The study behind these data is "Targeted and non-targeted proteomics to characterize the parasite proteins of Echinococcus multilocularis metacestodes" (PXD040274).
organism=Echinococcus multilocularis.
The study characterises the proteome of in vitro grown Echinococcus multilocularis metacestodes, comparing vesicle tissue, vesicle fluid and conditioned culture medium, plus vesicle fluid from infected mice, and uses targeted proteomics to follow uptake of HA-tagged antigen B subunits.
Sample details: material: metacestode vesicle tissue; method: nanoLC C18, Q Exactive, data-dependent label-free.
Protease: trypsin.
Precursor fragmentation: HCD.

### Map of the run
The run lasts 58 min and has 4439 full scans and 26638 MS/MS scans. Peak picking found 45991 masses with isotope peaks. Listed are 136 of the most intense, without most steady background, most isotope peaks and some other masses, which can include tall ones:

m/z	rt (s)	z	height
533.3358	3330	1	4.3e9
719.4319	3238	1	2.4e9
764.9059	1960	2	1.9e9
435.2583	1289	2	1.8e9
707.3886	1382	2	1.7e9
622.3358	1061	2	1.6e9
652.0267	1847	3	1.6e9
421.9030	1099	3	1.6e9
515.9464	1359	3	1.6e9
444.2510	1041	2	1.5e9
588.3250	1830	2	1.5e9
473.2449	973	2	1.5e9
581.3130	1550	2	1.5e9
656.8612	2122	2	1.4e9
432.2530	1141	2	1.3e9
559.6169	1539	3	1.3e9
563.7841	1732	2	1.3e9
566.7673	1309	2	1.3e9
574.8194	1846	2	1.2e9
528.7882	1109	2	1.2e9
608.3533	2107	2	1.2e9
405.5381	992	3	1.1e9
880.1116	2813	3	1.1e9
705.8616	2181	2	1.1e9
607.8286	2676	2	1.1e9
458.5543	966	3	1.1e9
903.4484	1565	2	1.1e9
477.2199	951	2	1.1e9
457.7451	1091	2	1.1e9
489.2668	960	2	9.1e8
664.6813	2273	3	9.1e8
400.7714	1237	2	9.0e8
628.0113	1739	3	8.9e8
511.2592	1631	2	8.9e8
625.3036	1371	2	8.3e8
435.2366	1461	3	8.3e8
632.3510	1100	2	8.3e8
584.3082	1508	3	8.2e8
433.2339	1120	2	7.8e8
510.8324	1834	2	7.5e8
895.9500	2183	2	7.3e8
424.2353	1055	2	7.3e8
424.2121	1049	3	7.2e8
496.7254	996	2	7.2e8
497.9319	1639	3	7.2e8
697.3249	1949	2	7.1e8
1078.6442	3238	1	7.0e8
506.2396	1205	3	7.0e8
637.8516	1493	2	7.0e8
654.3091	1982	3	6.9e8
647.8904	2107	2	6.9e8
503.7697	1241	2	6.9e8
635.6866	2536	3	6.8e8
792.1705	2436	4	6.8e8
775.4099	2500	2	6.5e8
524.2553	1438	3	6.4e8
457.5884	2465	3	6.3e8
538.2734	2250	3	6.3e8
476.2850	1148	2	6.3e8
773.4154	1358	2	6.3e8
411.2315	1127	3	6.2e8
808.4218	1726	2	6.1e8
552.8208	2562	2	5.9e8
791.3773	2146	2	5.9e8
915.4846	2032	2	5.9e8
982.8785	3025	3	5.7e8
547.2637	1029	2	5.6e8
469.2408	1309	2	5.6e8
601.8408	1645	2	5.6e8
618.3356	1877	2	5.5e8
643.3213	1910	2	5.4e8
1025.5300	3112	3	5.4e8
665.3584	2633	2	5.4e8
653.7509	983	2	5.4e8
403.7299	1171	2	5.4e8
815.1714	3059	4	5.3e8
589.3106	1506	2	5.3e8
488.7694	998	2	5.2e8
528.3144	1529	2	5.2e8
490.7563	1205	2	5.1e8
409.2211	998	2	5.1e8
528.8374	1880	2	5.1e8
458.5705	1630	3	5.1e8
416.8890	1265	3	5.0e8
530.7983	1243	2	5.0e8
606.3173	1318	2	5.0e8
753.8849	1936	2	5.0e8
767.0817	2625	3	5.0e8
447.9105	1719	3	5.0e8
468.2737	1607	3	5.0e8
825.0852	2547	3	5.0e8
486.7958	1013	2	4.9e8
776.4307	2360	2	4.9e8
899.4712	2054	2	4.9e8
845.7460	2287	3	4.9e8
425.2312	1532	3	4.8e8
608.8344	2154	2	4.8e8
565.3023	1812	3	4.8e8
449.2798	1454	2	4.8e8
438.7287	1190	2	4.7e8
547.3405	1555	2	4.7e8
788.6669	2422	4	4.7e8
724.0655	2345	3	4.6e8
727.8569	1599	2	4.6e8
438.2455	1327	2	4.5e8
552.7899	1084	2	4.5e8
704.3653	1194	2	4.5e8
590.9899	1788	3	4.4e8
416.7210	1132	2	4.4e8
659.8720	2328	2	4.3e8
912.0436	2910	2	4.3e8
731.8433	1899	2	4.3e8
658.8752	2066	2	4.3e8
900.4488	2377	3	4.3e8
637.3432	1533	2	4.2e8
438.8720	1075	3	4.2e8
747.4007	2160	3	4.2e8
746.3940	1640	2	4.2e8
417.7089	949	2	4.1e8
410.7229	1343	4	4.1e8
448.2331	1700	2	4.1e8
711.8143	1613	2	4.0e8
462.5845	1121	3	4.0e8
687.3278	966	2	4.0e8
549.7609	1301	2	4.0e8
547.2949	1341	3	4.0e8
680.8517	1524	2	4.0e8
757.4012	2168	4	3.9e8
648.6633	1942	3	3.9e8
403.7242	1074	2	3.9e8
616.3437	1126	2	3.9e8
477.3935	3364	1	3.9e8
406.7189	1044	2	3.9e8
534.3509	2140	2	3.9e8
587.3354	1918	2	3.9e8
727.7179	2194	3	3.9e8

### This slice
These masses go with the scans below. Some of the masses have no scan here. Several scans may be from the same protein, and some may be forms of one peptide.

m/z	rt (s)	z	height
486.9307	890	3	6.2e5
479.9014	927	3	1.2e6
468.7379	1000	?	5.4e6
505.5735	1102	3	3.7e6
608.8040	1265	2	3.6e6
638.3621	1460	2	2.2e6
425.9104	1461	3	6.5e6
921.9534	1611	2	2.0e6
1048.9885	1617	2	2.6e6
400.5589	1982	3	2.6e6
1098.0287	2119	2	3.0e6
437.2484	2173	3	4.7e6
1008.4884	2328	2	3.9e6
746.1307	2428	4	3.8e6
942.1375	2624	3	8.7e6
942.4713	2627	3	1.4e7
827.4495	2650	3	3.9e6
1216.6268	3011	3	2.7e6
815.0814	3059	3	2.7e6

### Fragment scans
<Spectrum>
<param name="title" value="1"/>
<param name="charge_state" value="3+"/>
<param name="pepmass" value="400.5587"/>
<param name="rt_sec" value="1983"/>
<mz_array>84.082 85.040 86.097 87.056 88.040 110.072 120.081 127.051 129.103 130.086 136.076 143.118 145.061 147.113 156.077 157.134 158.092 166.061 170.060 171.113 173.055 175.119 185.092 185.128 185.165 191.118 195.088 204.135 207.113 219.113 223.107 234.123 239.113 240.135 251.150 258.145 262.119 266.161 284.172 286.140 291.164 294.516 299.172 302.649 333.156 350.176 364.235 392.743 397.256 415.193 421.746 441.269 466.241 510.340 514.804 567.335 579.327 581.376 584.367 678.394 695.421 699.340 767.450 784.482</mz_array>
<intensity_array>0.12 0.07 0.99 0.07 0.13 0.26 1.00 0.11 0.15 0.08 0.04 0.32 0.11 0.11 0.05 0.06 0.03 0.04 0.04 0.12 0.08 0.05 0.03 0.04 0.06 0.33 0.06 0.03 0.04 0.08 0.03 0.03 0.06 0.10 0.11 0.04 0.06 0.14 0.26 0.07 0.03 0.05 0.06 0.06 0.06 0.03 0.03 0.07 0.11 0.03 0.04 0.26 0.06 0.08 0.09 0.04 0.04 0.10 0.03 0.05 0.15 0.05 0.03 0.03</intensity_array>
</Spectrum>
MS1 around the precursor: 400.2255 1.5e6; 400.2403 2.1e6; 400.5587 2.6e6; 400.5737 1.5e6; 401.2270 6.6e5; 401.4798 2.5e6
Rank 1: DGLAFNALIHK with an M+1 precursor
ID confidence: high
From: Spectrin beta chain (EmuJ_000849000, A0A068YF82)
Marked peaks: 84.082 (imm K-NH3) | 86.097 (imm L/I) | 87.056 (imm N) | 88.040 (a1) | 110.072 (imm H) | 120.081 (imm F) | 129.103 (y1-H2O) | 130.086 (y1-NH3) | 143.118 (int(GL-CO)) | 145.061 (a2) | 147.113 (y1) | 157.134 (int(LA-CO)) | 171.113 (int(GL)) | 173.055 (b2) | 185.128 (int(LA)) | 191.118 (int(AF-CO)) | 219.113 (int(AF)) | 234.123 (int(FN-CO)) | 251.150 (int(IH)) | 258.145 (a3) | 262.119 (int(FN)) | 266.161 (y2-H2O) | 284.172 (y2) | 286.140 (b3) | 299.172 (int(NAL)) | 333.156 (int(AFN)) | 364.235 (int(LIH)) | 397.256 (y3) | 421.746 (y7^2+) | 510.340 (y4) | 581.376 (y5) | 678.394 (y6-NH3) | 695.421 (y6)

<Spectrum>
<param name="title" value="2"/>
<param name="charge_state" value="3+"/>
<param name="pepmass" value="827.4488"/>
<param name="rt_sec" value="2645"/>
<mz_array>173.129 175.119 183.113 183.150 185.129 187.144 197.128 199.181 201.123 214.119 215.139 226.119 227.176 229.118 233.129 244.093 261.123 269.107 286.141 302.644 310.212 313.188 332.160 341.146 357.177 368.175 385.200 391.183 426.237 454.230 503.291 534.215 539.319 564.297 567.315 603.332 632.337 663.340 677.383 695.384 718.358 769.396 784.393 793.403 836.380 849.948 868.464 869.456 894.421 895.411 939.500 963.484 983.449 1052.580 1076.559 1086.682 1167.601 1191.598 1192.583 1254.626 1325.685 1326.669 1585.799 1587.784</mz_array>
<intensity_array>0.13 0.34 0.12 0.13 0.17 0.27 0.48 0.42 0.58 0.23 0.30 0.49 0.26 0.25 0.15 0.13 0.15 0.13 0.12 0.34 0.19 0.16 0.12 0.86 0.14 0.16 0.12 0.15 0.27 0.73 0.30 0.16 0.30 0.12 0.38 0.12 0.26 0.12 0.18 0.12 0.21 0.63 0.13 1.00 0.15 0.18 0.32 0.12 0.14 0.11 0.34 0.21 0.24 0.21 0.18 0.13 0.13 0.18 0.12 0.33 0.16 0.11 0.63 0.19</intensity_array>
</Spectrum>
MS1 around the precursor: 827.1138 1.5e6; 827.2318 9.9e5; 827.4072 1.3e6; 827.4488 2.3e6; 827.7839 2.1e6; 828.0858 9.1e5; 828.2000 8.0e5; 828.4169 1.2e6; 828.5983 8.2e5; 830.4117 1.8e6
Rank 1: ITIPQDLLPYASDLAVHESIQR with an M+1 precursor
ID confidence: very high
From: Fragile X mental retardation syndrome (EmuJ_000524600, A0A068Y0H2)
Marked peaks: 173.129 (int(SI-CO)) | 175.119 (y1) | 183.113 (int(SI-H2O)) | 185.129 (int(LA)) | 187.144 (a2) | 197.128 (b2-H2O) | 199.181 (int(LL-CO)) | 201.123 (int(SI)) | 215.139 (b2) | 226.119 (int(PQ)) | 227.176 (int(LL)) | 229.118 (int(DL)) | 233.129 (int(PY-CO)) | 244.093 (int(QD)) | 261.123 (int(PY)) | 310.212 (b3-H2O) | 332.160 (int(PYA)) | 341.146 (int(PQD)) | 357.177 (int(QDL)) | 385.200 (y6^2+) | 454.230 (int(IPQD)) | 503.291 (y4) | 567.315 (int(PQDLL)) | 632.337 (y5) | 663.340 (y12^2+) | 769.396 (y6) | 784.393 (y14-H2O^2+) | 793.403 (y14^2+) | 849.948 (y15^2+) | 868.464 (y7) | 939.500 (y8) | 1052.580 (y9) | 1076.559 (y19^2+) | 1167.601 (y10) | 1325.685 (y12) | 1585.799 (y14)

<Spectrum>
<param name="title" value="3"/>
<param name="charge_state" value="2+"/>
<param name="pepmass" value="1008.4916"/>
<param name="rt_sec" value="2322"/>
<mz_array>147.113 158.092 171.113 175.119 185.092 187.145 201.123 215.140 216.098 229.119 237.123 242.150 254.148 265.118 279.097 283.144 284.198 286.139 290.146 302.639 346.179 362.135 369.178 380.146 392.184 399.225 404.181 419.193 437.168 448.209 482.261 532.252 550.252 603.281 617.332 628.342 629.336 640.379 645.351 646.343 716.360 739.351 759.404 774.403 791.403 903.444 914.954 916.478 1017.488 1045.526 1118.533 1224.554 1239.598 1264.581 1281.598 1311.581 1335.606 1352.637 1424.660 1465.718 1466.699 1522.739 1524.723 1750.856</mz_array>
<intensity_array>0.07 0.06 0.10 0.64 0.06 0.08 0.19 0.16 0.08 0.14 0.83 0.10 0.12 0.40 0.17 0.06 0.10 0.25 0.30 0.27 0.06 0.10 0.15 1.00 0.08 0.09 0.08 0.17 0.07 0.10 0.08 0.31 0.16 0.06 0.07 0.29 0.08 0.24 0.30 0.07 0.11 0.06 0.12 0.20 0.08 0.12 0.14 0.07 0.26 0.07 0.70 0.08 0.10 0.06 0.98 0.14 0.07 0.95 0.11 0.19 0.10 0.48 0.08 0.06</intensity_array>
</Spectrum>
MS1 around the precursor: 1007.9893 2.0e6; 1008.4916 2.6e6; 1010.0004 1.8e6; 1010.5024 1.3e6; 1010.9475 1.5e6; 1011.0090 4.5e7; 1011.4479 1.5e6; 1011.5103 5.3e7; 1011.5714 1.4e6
Rank 1: TYDLGLAYTNEELLEDR with an M+1 precursor
ID confidence: high
From: Vesicular integral membrane protein vip36 (EmuJ_000903900, A0A068Y9C6)
Marked peaks: 158.092 (y1-NH3) | 171.113 (int(LG)) | 175.119 (y1) | 201.123 (int(DL-CO)) | 216.098 (int(TN)) | 229.119 (int(DL)) | 237.123 (a2) | 242.150 (int(GLA)) | 265.118 (b2) | 279.097 (int(YD)) | 284.198 (int(LGL)) | 286.139 (int(DLG)) | 290.146 (y2) | 362.135 (b3-H2O) | 380.146 (b3) | 392.184 (int(YDL)) | 399.225 (int(DLGL)) | 419.193 (y3) | 550.252 (b5) | 716.360 (b7-H2O) | 774.403 (y6) | 903.444 (y7) | 1017.488 (y8) | 1118.533 (y9) | 1224.554 (b11-NH3) | 1264.581 (y10-NH3) | 1281.598 (y10) | 1335.606 (y11-NH3) | 1352.637 (y11) | 1465.718 (y12) | 1522.739 (y13) | 1750.856 (y15)

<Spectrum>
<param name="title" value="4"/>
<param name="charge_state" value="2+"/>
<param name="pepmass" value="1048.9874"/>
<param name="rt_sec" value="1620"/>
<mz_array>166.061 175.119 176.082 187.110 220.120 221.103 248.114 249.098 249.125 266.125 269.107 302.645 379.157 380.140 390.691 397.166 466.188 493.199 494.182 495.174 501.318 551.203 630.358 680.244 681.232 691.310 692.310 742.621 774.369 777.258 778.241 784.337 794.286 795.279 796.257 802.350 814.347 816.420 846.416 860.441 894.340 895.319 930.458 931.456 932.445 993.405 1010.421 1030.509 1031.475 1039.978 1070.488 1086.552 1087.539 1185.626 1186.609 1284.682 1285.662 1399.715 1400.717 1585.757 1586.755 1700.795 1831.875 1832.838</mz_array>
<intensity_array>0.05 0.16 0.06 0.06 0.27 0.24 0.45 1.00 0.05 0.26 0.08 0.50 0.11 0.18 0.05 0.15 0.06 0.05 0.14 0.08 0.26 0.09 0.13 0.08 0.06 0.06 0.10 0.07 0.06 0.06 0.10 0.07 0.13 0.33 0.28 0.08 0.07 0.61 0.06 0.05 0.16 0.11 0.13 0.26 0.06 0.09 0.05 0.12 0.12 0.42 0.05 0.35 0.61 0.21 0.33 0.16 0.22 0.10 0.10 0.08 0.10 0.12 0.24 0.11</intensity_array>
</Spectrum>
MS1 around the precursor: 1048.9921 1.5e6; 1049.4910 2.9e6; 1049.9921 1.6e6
Rank 1: no reliable match

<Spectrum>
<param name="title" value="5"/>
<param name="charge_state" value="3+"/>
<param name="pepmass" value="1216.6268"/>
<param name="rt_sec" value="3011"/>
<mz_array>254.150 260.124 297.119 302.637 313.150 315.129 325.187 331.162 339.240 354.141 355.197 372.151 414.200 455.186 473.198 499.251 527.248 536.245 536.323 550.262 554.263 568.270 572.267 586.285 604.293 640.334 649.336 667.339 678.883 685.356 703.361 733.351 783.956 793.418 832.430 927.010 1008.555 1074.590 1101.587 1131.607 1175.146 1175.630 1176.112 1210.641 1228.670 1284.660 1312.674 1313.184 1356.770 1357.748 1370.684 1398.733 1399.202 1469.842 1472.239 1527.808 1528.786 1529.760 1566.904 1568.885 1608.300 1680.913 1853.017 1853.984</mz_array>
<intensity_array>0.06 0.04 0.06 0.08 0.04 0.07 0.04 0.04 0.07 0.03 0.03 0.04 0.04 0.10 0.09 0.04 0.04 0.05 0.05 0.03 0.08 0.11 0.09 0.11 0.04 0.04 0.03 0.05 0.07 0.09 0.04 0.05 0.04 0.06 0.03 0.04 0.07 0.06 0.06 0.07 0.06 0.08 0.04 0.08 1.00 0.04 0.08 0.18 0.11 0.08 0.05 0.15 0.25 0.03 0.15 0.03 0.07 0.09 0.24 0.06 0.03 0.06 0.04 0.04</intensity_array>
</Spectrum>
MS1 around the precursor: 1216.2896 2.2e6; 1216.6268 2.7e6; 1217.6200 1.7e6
Rank 1: VSGSTGTLFGDGFAFWYTANPIKPGPALGAETIFR with an M+2 precursor
ID confidence: high
From: Vesicular integral membrane protein vip36 (EmuJ_000903900, A0A068Y9C6)
Marked peaks: 260.124 (int(TGT)) | 313.150 (b4-H2O) | 325.187 (int(NPI)) | 331.162 (b4) | 339.240 (int(PIK)) | 414.200 (b5-H2O) | 536.323 (y4) | 572.267 (b7-H2O) | 678.883 (y13^2+) | 685.356 (b8-H2O) | 703.361 (b8) | 783.956 (y15^2+) | 793.418 (y7) | 832.430 (b9-H2O) | 927.010 (y18^2+) | 1008.555 (y19^2+) | 1074.590 (y10) | 1101.587 (y20^2+) | 1131.607 (y11) | 1175.146 (y21^2+) | 1210.641 (y22^2+) | 1228.670 (y12) | 1312.674 (y24^2+) | 1313.184 (y24^2+ isotope) | 1356.770 (y13) | 1370.684 (b27^2+) | 1398.733 (y26^2+) | 1469.842 (y14) | 1472.239 (y27^2+) | 1528.786 (y28^2+) | 1566.904 (y15) | 1680.913 (y16) | 1853.017 (y18)

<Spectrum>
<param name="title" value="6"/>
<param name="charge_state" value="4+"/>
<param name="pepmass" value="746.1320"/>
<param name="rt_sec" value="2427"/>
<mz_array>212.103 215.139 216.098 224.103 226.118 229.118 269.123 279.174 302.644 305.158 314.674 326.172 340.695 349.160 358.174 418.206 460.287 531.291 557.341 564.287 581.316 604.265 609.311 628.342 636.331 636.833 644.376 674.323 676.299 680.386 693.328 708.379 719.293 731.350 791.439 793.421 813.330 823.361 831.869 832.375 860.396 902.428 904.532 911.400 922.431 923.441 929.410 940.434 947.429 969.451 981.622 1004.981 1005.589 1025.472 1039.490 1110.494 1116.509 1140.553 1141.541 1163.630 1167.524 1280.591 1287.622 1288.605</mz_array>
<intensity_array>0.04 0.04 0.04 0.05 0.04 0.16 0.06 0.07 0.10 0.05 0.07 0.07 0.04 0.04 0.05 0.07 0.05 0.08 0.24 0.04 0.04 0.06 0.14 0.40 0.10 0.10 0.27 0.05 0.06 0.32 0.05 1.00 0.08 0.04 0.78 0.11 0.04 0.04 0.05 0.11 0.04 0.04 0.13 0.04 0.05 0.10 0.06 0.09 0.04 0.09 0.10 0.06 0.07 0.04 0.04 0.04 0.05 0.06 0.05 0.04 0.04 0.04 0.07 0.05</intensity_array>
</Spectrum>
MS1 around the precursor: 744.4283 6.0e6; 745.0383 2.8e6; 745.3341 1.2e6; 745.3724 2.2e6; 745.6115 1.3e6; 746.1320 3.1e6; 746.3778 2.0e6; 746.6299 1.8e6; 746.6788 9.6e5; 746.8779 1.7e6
Rank 1: RDHSLVPPYTGGWTSYGTTIFSPSVVR with an M+1 precursor
ID confidence: high
From: Vesicular integral membrane protein vip36 (EmuJ_000903900, A0A068Y9C6)
Marked peaks: 215.139 (int(TI)) | 216.098 (int(TGG)) | 279.174 (y5^2+) | 305.158 (b5^2+) | 358.174 (int(PPY)) | 460.287 (y4) | 557.341 (y5) | 581.316 (a5) | 609.311 (b5) | 644.376 (y6) | 680.386 (a6) | 708.379 (b6) | 791.439 (y7) | 904.532 (y8) | 1005.589 (y9) | 1163.630 (y11)

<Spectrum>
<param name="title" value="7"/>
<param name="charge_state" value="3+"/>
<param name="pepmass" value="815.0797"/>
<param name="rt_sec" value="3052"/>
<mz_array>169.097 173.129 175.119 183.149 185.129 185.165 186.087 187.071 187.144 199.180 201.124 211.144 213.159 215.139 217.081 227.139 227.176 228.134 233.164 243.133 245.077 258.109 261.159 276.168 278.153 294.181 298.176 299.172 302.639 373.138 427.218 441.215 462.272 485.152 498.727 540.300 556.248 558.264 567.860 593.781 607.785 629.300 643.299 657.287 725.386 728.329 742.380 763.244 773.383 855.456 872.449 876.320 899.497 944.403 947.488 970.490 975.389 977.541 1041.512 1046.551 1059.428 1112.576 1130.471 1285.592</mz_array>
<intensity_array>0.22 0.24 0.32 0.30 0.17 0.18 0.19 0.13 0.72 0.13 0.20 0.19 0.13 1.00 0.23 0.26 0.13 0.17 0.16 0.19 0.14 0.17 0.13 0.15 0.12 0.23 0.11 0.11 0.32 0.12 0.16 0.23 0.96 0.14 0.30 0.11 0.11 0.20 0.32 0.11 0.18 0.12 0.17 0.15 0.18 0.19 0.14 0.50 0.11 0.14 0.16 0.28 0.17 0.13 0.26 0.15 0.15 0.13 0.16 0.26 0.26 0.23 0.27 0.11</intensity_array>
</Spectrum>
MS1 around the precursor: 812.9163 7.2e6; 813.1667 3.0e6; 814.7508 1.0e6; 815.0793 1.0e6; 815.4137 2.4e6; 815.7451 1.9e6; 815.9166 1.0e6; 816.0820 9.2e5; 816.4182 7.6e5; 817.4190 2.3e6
Rank 1: TLIPLSELGQFLADESATDYMK with an M+1 precursor
ID confidence: high
From: Receptor type tyrosine protein phosphatase (EmuJ_001110200, A0A068YEY3)
Marked peaks: 187.144 (a2) | 215.139 (b2) | 278.153 (y2) | 298.176 (int(PLS)) | 299.172 (int(LGQ)) | 427.218 (int(PLSE)) | 441.215 (y3) | 540.300 (int(PLSEL)) | 556.248 (y4) | 657.287 (y5) | 728.329 (y6) | 944.403 (y8) | 1059.428 (y9) | 1130.471 (y10)

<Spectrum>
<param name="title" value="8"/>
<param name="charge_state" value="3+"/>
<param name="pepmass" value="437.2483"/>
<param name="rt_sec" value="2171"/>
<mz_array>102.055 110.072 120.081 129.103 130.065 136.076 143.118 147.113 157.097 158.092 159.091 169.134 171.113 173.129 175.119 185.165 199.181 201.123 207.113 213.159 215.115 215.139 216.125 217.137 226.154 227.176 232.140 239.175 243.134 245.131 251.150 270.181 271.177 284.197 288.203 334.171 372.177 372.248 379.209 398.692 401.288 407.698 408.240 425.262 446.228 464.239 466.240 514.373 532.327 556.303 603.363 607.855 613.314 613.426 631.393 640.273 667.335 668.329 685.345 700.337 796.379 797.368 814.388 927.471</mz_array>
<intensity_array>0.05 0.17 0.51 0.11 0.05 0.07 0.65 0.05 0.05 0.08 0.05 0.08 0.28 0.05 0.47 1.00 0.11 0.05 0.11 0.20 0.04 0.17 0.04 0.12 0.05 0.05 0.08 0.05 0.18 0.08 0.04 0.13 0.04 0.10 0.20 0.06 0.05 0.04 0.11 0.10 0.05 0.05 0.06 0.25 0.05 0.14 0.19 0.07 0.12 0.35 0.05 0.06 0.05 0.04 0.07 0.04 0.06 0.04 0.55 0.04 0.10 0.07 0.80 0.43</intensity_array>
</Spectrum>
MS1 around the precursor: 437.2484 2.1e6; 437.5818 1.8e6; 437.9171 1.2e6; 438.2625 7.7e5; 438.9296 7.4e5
Rank 1: IVGLLEEMHLR
ID confidence: very high
From: Fragile X mental retardation syndrome (EmuJ_000524600, A0A068Y0H2)
Marked peaks: 102.055 (imm E) | 110.072 (imm H) | 129.103 (int(VG-CO)) | 143.118 (int(GL-CO)) | 157.097 (int(VG)) | 158.092 (y1-NH3) | 171.113 (int(GL)) | 175.119 (y1) | 185.165 (a2) | 199.181 (int(LL-CO)) | 213.159 (b2) | 215.139 (int(LE-CO)) | 227.176 (int(LL)) | 243.134 (int(LE)) | 251.150 (int(HL)) | 270.181 (b3) | 271.177 (y2-NH3) | 284.197 (int(GLL)) | 288.203 (y2) | 334.171 (y5-H2O^2+) | 372.177 (int(LEE)) | 398.692 (y6-H2O^2+) | 407.698 (y6^2+) | 425.262 (y3) | 464.239 (y7^2+) | 556.303 (y4) | 667.335 (y5-H2O) | 685.345 (y5) | 796.379 (y6-H2O) | 797.368 (y6-NH3) | 814.388 (y6) | 927.471 (y7)

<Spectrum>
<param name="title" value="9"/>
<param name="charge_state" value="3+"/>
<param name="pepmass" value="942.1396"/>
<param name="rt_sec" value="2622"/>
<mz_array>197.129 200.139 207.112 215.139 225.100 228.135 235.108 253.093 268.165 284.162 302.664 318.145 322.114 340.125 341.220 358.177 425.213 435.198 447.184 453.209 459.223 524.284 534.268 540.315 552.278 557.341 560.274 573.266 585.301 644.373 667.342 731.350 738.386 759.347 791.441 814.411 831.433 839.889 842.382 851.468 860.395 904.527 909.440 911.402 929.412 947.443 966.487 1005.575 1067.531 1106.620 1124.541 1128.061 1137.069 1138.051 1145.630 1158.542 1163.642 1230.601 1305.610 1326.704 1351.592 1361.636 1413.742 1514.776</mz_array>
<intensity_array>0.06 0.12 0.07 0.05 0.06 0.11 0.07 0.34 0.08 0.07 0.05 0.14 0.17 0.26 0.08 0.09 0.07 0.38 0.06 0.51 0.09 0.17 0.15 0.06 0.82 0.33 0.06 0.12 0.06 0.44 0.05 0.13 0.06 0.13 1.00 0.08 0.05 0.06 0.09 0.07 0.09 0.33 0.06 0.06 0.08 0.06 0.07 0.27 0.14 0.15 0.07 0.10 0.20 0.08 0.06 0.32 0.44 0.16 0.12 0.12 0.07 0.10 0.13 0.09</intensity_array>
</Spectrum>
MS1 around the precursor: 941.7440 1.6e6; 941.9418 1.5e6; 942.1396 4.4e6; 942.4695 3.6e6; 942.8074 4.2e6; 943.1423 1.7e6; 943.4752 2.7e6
Rank 1: DHSLVPPYTGGWTSYGTTIFSPSVVR
ID confidence: very high
From: Vesicular integral membrane protein vip36 (EmuJ_000903900, A0A068Y9C6)
Marked peaks: 197.129 (int(VP)) | 207.112 (int(FS-CO)) | 215.139 (int(TI)) | 225.100 (a2) | 235.108 (int(FS)) | 253.093 (b2) | 284.162 (int(PSV)) | 322.114 (b3-H2O) | 340.125 (b3) | 358.177 (int(PPY)) | 425.213 (a4) | 435.198 (b4-H2O) | 453.209 (b4) | 459.223 (int(PPYT)) | 524.284 (a5) | 540.315 (y5-NH3) | 552.278 (b5) | 557.341 (y5) | 573.266 (int(PPYTGG)) | 644.373 (y6) | 791.441 (y7) | 904.527 (y8) | 909.440 (b8) | 1005.575 (y9) | 1106.620 (y10) | 1124.541 (b11) | 1128.061 (y21-H2O^2+) | 1137.069 (y21^2+) | 1145.630 (y11-H2O) | 1163.642 (y11) | 1326.704 (y12) | 1413.742 (y13) | 1514.776 (y14)

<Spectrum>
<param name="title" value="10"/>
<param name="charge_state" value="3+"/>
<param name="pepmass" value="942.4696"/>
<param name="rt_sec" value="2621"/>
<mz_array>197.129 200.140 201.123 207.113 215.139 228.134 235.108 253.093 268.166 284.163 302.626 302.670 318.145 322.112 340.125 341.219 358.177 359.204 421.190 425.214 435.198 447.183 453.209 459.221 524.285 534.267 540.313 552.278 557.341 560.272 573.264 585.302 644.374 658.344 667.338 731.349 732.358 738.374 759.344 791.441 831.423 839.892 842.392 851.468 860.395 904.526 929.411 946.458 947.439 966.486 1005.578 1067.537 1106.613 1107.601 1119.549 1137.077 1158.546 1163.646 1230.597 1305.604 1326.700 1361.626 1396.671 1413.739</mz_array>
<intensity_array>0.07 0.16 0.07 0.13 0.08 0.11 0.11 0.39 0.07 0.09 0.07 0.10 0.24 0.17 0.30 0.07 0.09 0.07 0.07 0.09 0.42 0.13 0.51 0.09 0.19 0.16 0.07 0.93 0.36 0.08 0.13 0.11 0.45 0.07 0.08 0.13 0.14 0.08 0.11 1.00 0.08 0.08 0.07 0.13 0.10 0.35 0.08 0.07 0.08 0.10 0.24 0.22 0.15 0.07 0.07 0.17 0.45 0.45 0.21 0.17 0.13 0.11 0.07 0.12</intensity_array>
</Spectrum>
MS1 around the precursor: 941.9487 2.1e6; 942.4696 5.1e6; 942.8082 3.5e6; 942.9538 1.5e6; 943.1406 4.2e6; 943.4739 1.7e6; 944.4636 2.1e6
Rank 1: DHSLVPPYTGGWTSYGTTIFSPSVVR with an M+1 precursor
ID confidence: very high
From: Vesicular integral membrane protein vip36 (EmuJ_000903900, A0A068Y9C6)
Marked peaks: 197.129 (int(VP)) | 201.123 (int(SL)) | 207.113 (int(FS-CO)) | 215.139 (int(TI)) | 235.108 (int(FS)) | 253.093 (b2) | 284.163 (int(PSV)) | 322.112 (b3-H2O) | 340.125 (b3) | 358.177 (int(PPY)) | 425.214 (a4) | 435.198 (b4-H2O) | 453.209 (b4) | 459.221 (int(PPYT)) | 524.285 (a5) | 534.267 (b10^2+) | 540.313 (y5-NH3) | 552.278 (b5) | 557.341 (y5) | 573.264 (int(PPYTGG)) | 644.374 (y6) | 791.441 (y7) | 904.526 (y8) | 1005.578 (y9) | 1106.613 (y10) | 1137.077 (y21^2+) | 1163.646 (y11) | 1326.700 (y12) | 1413.739 (y13)

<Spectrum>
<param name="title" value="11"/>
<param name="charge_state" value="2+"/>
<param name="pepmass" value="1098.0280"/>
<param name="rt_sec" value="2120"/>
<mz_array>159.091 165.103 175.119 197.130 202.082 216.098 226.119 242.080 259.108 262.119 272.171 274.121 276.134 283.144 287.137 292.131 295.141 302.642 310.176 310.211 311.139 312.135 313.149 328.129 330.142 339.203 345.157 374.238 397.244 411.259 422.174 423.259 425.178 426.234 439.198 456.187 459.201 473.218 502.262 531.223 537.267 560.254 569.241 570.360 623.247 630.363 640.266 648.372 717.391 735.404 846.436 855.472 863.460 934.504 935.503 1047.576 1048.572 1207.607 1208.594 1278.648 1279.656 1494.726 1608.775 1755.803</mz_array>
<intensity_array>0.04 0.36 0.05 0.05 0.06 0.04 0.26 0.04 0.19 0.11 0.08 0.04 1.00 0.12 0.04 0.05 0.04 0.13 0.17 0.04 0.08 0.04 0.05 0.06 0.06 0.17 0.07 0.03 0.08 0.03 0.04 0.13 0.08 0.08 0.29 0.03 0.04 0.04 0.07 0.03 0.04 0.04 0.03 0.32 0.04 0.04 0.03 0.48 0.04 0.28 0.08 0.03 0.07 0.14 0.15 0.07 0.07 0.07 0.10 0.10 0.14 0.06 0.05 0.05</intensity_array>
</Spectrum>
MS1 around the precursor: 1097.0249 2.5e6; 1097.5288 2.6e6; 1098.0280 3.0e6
Rank 1: unknown

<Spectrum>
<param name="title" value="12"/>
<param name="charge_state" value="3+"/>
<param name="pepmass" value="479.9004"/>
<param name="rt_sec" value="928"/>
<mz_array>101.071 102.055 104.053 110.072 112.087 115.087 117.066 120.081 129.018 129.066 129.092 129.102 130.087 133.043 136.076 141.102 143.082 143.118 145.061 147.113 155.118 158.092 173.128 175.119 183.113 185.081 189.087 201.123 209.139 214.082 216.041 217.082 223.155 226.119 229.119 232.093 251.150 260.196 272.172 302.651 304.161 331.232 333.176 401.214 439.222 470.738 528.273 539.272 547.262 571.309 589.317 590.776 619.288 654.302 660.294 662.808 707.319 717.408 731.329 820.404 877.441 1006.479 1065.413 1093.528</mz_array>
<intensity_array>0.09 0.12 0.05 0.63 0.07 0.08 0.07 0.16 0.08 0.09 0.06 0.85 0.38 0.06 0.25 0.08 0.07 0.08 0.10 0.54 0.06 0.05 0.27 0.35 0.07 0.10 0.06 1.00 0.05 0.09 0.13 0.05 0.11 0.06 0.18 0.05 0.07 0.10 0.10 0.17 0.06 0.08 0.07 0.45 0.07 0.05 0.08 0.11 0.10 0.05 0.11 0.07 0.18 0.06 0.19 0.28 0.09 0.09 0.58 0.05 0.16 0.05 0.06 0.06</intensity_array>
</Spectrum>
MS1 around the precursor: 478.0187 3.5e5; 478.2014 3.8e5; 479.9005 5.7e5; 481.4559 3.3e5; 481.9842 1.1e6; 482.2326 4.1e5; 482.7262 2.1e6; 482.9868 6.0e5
Rank 1: LSGSSEC[Carbamidomethyl]KEEALK
ID confidence: very high
From: Receptor type tyrosine protein phosphatase (EmuJ_001110200, A0A068YEY3)
Marked peaks: 102.055 (imm E) | 129.102 (y1-H2O) | 130.087 (y1-NH3) | 133.043 (imm C(cam)) | 147.113 (y1) | 173.128 (a2) | 183.113 (b2-H2O) | 201.123 (b2) | 214.082 (int(SGS-H2O)) | 232.093 (int(SGS)) | 260.196 (y2) | 331.232 (y3) | 439.222 (y7^2+) | 547.262 (y9^2+) | 571.309 (y5-H2O) | 589.317 (y5) | 590.776 (y10^2+) | 619.288 (y11^2+) | 654.302 (y12-NH3^2+) | 662.808 (y12^2+) | 717.408 (y6) | 877.441 (y7) | 1006.479 (y8) | 1093.528 (y9)

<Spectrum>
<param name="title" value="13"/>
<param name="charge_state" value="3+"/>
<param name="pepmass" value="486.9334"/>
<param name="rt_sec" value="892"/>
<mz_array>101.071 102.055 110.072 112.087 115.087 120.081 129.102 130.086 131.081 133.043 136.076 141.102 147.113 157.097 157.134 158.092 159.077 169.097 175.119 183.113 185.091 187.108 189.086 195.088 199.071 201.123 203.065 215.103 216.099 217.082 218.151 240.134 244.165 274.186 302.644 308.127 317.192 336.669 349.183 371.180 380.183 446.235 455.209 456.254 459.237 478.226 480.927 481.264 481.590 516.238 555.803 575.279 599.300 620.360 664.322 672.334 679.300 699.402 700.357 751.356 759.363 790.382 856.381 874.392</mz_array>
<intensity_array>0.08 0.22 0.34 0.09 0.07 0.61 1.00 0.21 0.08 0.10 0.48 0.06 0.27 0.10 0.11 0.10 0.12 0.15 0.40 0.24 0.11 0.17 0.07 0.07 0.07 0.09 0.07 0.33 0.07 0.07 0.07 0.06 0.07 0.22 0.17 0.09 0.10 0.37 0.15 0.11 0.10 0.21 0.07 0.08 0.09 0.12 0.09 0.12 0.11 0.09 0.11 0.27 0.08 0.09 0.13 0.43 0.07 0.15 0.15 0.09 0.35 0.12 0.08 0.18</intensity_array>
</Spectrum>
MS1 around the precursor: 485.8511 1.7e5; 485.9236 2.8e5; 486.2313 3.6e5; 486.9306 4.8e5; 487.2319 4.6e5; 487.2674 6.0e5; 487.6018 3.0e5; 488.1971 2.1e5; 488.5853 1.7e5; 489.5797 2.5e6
Rank 1: RRPLNASSVESSR
ID confidence: high
From: Miz zinc finger family protein (EmuJ_000321900, A0A068XVD8)
Marked peaks: 102.055 (imm E) | 112.087 (imm R-NH3) | 158.092 (y1-NH3) | 175.119 (y1) | 349.183 (y3) | 478.226 (y4) | 480.927 (prec-H2O^3+) | 481.264 (prec-H2O^3+ isotope) | 555.803 (b10^2+) | 620.360 (b5-NH3) | 664.322 (y6) | 751.356 (y7)

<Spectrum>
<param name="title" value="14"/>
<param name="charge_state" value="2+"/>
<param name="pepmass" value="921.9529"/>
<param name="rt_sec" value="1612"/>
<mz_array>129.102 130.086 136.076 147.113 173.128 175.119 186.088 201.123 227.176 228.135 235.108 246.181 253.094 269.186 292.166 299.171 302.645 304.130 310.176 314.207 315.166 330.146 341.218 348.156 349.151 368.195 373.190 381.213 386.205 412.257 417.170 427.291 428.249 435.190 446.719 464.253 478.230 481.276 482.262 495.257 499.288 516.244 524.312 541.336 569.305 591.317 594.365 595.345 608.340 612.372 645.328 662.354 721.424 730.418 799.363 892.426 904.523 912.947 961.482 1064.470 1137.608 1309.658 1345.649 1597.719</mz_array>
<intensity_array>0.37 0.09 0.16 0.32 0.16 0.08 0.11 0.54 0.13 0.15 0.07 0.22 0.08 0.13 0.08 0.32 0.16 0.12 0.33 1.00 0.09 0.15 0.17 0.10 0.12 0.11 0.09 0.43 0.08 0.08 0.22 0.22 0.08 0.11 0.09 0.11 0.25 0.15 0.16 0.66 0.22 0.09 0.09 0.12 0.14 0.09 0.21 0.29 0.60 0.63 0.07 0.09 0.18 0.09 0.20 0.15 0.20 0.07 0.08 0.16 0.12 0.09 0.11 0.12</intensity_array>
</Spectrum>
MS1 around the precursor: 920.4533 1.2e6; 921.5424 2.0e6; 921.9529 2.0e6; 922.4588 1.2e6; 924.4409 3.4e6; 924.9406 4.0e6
Rank 1: [Acetyl]-ASFSVGDVRPASEHDVK
ID confidence: very high
From: START domain-containing protein 10 (EmuJ_000789300, A0A068YAM7)
Marked peaks: 129.102 (y1-H2O) | 130.086 (y1-NH3) | 147.113 (y1) | 246.181 (y2) | 330.146 (b3-H2O) | 348.156 (b3) | 417.170 (b4-H2O) | 435.190 (b4) | 516.244 (b5-H2O) | 569.305 (y10^2+) | 799.363 (b15^2+) | 912.947 (prec-H2O^2+) | 961.482 (b9) | 1137.608 (y10) | 1309.658 (y12) | 1345.649 (b13) | 1597.719 (b15)

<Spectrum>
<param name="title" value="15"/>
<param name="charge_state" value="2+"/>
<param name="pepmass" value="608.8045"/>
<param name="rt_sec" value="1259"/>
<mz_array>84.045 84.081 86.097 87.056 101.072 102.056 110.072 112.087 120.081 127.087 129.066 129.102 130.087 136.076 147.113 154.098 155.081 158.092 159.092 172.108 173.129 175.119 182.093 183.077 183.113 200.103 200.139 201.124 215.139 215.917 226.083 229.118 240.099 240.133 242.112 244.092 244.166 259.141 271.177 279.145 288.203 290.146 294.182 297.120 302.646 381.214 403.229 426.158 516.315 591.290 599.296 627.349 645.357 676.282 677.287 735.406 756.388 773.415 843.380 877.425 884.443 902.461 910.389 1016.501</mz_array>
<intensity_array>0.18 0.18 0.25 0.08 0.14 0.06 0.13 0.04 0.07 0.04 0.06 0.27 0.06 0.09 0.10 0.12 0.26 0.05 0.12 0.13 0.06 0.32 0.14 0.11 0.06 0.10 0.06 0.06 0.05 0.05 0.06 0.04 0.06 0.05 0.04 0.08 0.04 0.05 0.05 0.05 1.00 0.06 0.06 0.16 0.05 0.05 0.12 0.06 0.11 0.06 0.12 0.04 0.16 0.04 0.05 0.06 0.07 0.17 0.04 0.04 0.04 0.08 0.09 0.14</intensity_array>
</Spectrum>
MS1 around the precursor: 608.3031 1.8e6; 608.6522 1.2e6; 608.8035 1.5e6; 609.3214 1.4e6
Rank 1: no peptide assigned
Several fragments fit a peptide of similar m/z: QANEQELDLR [z=2] - 175.119 (y1) | 200.103 (b2) | 288.203 (y2) | 403.229 (y3) | 516.315 (y4) | 645.357 (y5) | 773.415 (y6) | 902.461 (y7) | 1016.501 (y8)

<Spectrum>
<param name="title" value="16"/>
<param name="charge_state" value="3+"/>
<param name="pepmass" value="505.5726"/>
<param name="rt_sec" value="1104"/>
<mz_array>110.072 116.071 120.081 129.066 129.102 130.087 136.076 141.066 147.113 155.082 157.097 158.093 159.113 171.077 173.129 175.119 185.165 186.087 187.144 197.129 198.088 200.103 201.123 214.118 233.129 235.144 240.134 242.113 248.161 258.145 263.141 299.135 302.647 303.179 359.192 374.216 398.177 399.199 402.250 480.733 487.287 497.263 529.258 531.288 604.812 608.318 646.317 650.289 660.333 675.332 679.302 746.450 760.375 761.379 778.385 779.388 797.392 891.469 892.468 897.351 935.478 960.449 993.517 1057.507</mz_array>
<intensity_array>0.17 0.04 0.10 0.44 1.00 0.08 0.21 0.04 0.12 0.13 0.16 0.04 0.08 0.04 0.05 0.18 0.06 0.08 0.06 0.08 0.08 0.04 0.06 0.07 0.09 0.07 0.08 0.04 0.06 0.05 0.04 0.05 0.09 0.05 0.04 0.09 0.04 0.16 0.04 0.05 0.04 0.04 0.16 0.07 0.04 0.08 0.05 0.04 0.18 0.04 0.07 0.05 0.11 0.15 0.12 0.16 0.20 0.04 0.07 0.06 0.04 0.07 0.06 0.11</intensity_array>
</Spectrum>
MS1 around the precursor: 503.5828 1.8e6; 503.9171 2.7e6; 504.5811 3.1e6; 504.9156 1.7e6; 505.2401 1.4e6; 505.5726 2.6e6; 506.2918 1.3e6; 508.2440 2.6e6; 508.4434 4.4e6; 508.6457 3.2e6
Rank 1: GVGAGDPYHEEVQR with an M+1 precursor
ID confidence: very high
From: Fragile X mental retardation syndrome (EmuJ_000524600, A0A068Y0H2)
Marked peaks: 110.072 (imm H) | 129.066 (int(GA)) | 129.102 (a2) | 136.076 (imm Y) | 157.097 (b2) | 158.093 (y1-NH3) | 175.119 (y1) | 186.087 (int(GAG)) | 214.118 (b3) | 303.179 (y2) | 399.199 (y6^2+) | 402.250 (y3) | 480.733 (y7^2+) | 529.258 (y8^2+) | 531.288 (y4) | 660.333 (y5) | 779.388 (y6-H2O) | 797.392 (y6) | 960.449 (y7) | 1057.507 (y8)

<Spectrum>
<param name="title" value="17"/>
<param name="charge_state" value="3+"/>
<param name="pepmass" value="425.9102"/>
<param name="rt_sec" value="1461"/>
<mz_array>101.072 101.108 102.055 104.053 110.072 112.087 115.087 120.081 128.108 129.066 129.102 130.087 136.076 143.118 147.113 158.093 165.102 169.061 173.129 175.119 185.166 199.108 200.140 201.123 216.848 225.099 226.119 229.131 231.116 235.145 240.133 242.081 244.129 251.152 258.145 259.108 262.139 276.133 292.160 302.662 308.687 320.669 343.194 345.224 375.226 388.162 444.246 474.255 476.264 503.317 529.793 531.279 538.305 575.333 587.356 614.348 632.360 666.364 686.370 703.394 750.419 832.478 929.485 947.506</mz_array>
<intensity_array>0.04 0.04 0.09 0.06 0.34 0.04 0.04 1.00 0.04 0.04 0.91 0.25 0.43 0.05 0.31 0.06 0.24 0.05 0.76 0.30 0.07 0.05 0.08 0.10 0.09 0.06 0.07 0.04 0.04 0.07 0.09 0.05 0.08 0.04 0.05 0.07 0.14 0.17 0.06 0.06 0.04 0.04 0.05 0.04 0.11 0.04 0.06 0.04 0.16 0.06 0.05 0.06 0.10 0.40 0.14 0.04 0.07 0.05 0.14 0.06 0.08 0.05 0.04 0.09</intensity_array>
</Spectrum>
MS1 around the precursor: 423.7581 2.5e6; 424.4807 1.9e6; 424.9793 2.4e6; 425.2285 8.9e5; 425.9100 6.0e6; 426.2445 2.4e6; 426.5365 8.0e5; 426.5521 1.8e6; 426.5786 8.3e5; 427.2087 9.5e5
Rank 1: SLKDSLEKLDK
ID confidence: very high
From: ATPase F0 complex subunit F6 mitochondrial (EmuJ_000360000, A0A068Y275)
Marked peaks: 101.108 (imm K) | 102.055 (imm E) | 129.102 (y1-H2O) | 130.087 (y1-NH3) | 147.113 (y1) | 173.129 (a2) | 201.123 (b2) | 244.129 (y2-H2O) | 262.139 (y2) | 375.226 (y3) | 444.246 (b4) | 474.255 (y8^2+) | 503.317 (y4) | 529.793 (y9-NH3^2+) | 531.279 (b5) | 538.305 (y9^2+) | 614.348 (y5-H2O) | 632.360 (y5) | 832.478 (y7) | 929.485 (y8-H2O) | 947.506 (y8)

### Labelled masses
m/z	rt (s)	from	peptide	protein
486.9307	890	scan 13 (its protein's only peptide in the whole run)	RRPLNASSVESSR	Miz zinc finger family protein (A0A068XVD8) (rests on one peptide)
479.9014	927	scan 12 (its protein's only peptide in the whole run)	LSGSSEC[Carbamidomethyl]KEEALK	Receptor type tyrosine protein phosphatase (A0A068YEY3) (rests on one peptide)
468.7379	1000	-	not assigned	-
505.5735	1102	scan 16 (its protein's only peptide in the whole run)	GVGAGDPYHEEVQR with an M+1 precursor	Fragile X mental retardation syndrome (A0A068Y0H2) (rests on one peptide)
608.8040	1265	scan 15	not assigned	-
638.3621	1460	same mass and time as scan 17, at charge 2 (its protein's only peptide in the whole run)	SLKDSLEKLDK	ATPase F0 complex subunit F6 mitochondrial (A0A068Y275) (rests on one peptide)
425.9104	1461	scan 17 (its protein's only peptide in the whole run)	SLKDSLEKLDK	ATPase F0 complex subunit F6 mitochondrial (A0A068Y275) (rests on one peptide)
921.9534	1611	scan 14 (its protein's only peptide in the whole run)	[Acetyl]-ASFSVGDVRPASEHDVK	START domain-containing protein 10 (A0A068YAM7) (rests on one peptide)
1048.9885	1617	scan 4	not assigned	-
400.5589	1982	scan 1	DGLAFNALIHK with an M+1 precursor	Spectrin beta chain (A0A068YF82)
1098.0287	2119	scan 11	not assigned	-
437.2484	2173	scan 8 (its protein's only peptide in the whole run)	IVGLLEEMHLR	Fragile X mental retardation syndrome (A0A068Y0H2) (rests on one peptide)
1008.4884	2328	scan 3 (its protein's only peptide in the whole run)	TYDLGLAYTNEELLEDR with an M+1 precursor	Vesicular integral membrane protein vip36 (A0A068Y9C6) (rests on one peptide)
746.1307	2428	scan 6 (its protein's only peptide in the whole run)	RDHSLVPPYTGGWTSYGTTIFSPSVVR with an M+1 precursor	Vesicular integral membrane protein vip36 (A0A068Y9C6) (rests on one peptide)
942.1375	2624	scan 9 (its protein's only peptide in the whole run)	DHSLVPPYTGGWTSYGTTIFSPSVVR	Vesicular integral membrane protein vip36 (A0A068Y9C6) (rests on one peptide)
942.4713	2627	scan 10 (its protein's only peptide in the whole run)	DHSLVPPYTGGWTSYGTTIFSPSVVR with an M+1 precursor	Vesicular integral membrane protein vip36 (A0A068Y9C6) (rests on one peptide)
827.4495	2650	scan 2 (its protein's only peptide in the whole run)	ITIPQDLLPYASDLAVHESIQR with an M+1 precursor	Fragile X mental retardation syndrome (A0A068Y0H2) (rests on one peptide)
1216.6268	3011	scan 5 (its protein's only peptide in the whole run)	VSGSTGTLFGDGFAFWYTANPIKPGPALGAETIFR with an M+2 precursor	Vesicular integral membrane protein vip36 (A0A068Y9C6) (rests on one peptide)
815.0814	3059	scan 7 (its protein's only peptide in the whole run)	TLIPLSELGQFLADESATDYMK with an M+1 precursor	Receptor type tyrosine protein phosphatase (A0A068YEY3) (rests on one peptide)

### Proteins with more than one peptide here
- Scans 2, 8 and 16: 3 peptides of Fragile X mental retardation syndrome (EmuJ_000524600, A0A068Y0H2). These scans cover residues 190-211, 238-248 and 563-576 of its 739 residues.
- Scans 3, 5, 6, 9 and 10: 4 peptides of Vesicular integral membrane protein vip36 (EmuJ_000903900, A0A068Y9C6). These scans cover residues 24-50, 81-115 and 234-250 of its 310 residues.
- Scans 7 and 12: 2 peptides of Receptor type tyrosine protein phosphatase (EmuJ_001110200, A0A068YEY3). These scans cover residues 5-26 and 157-169 of its 342 residues.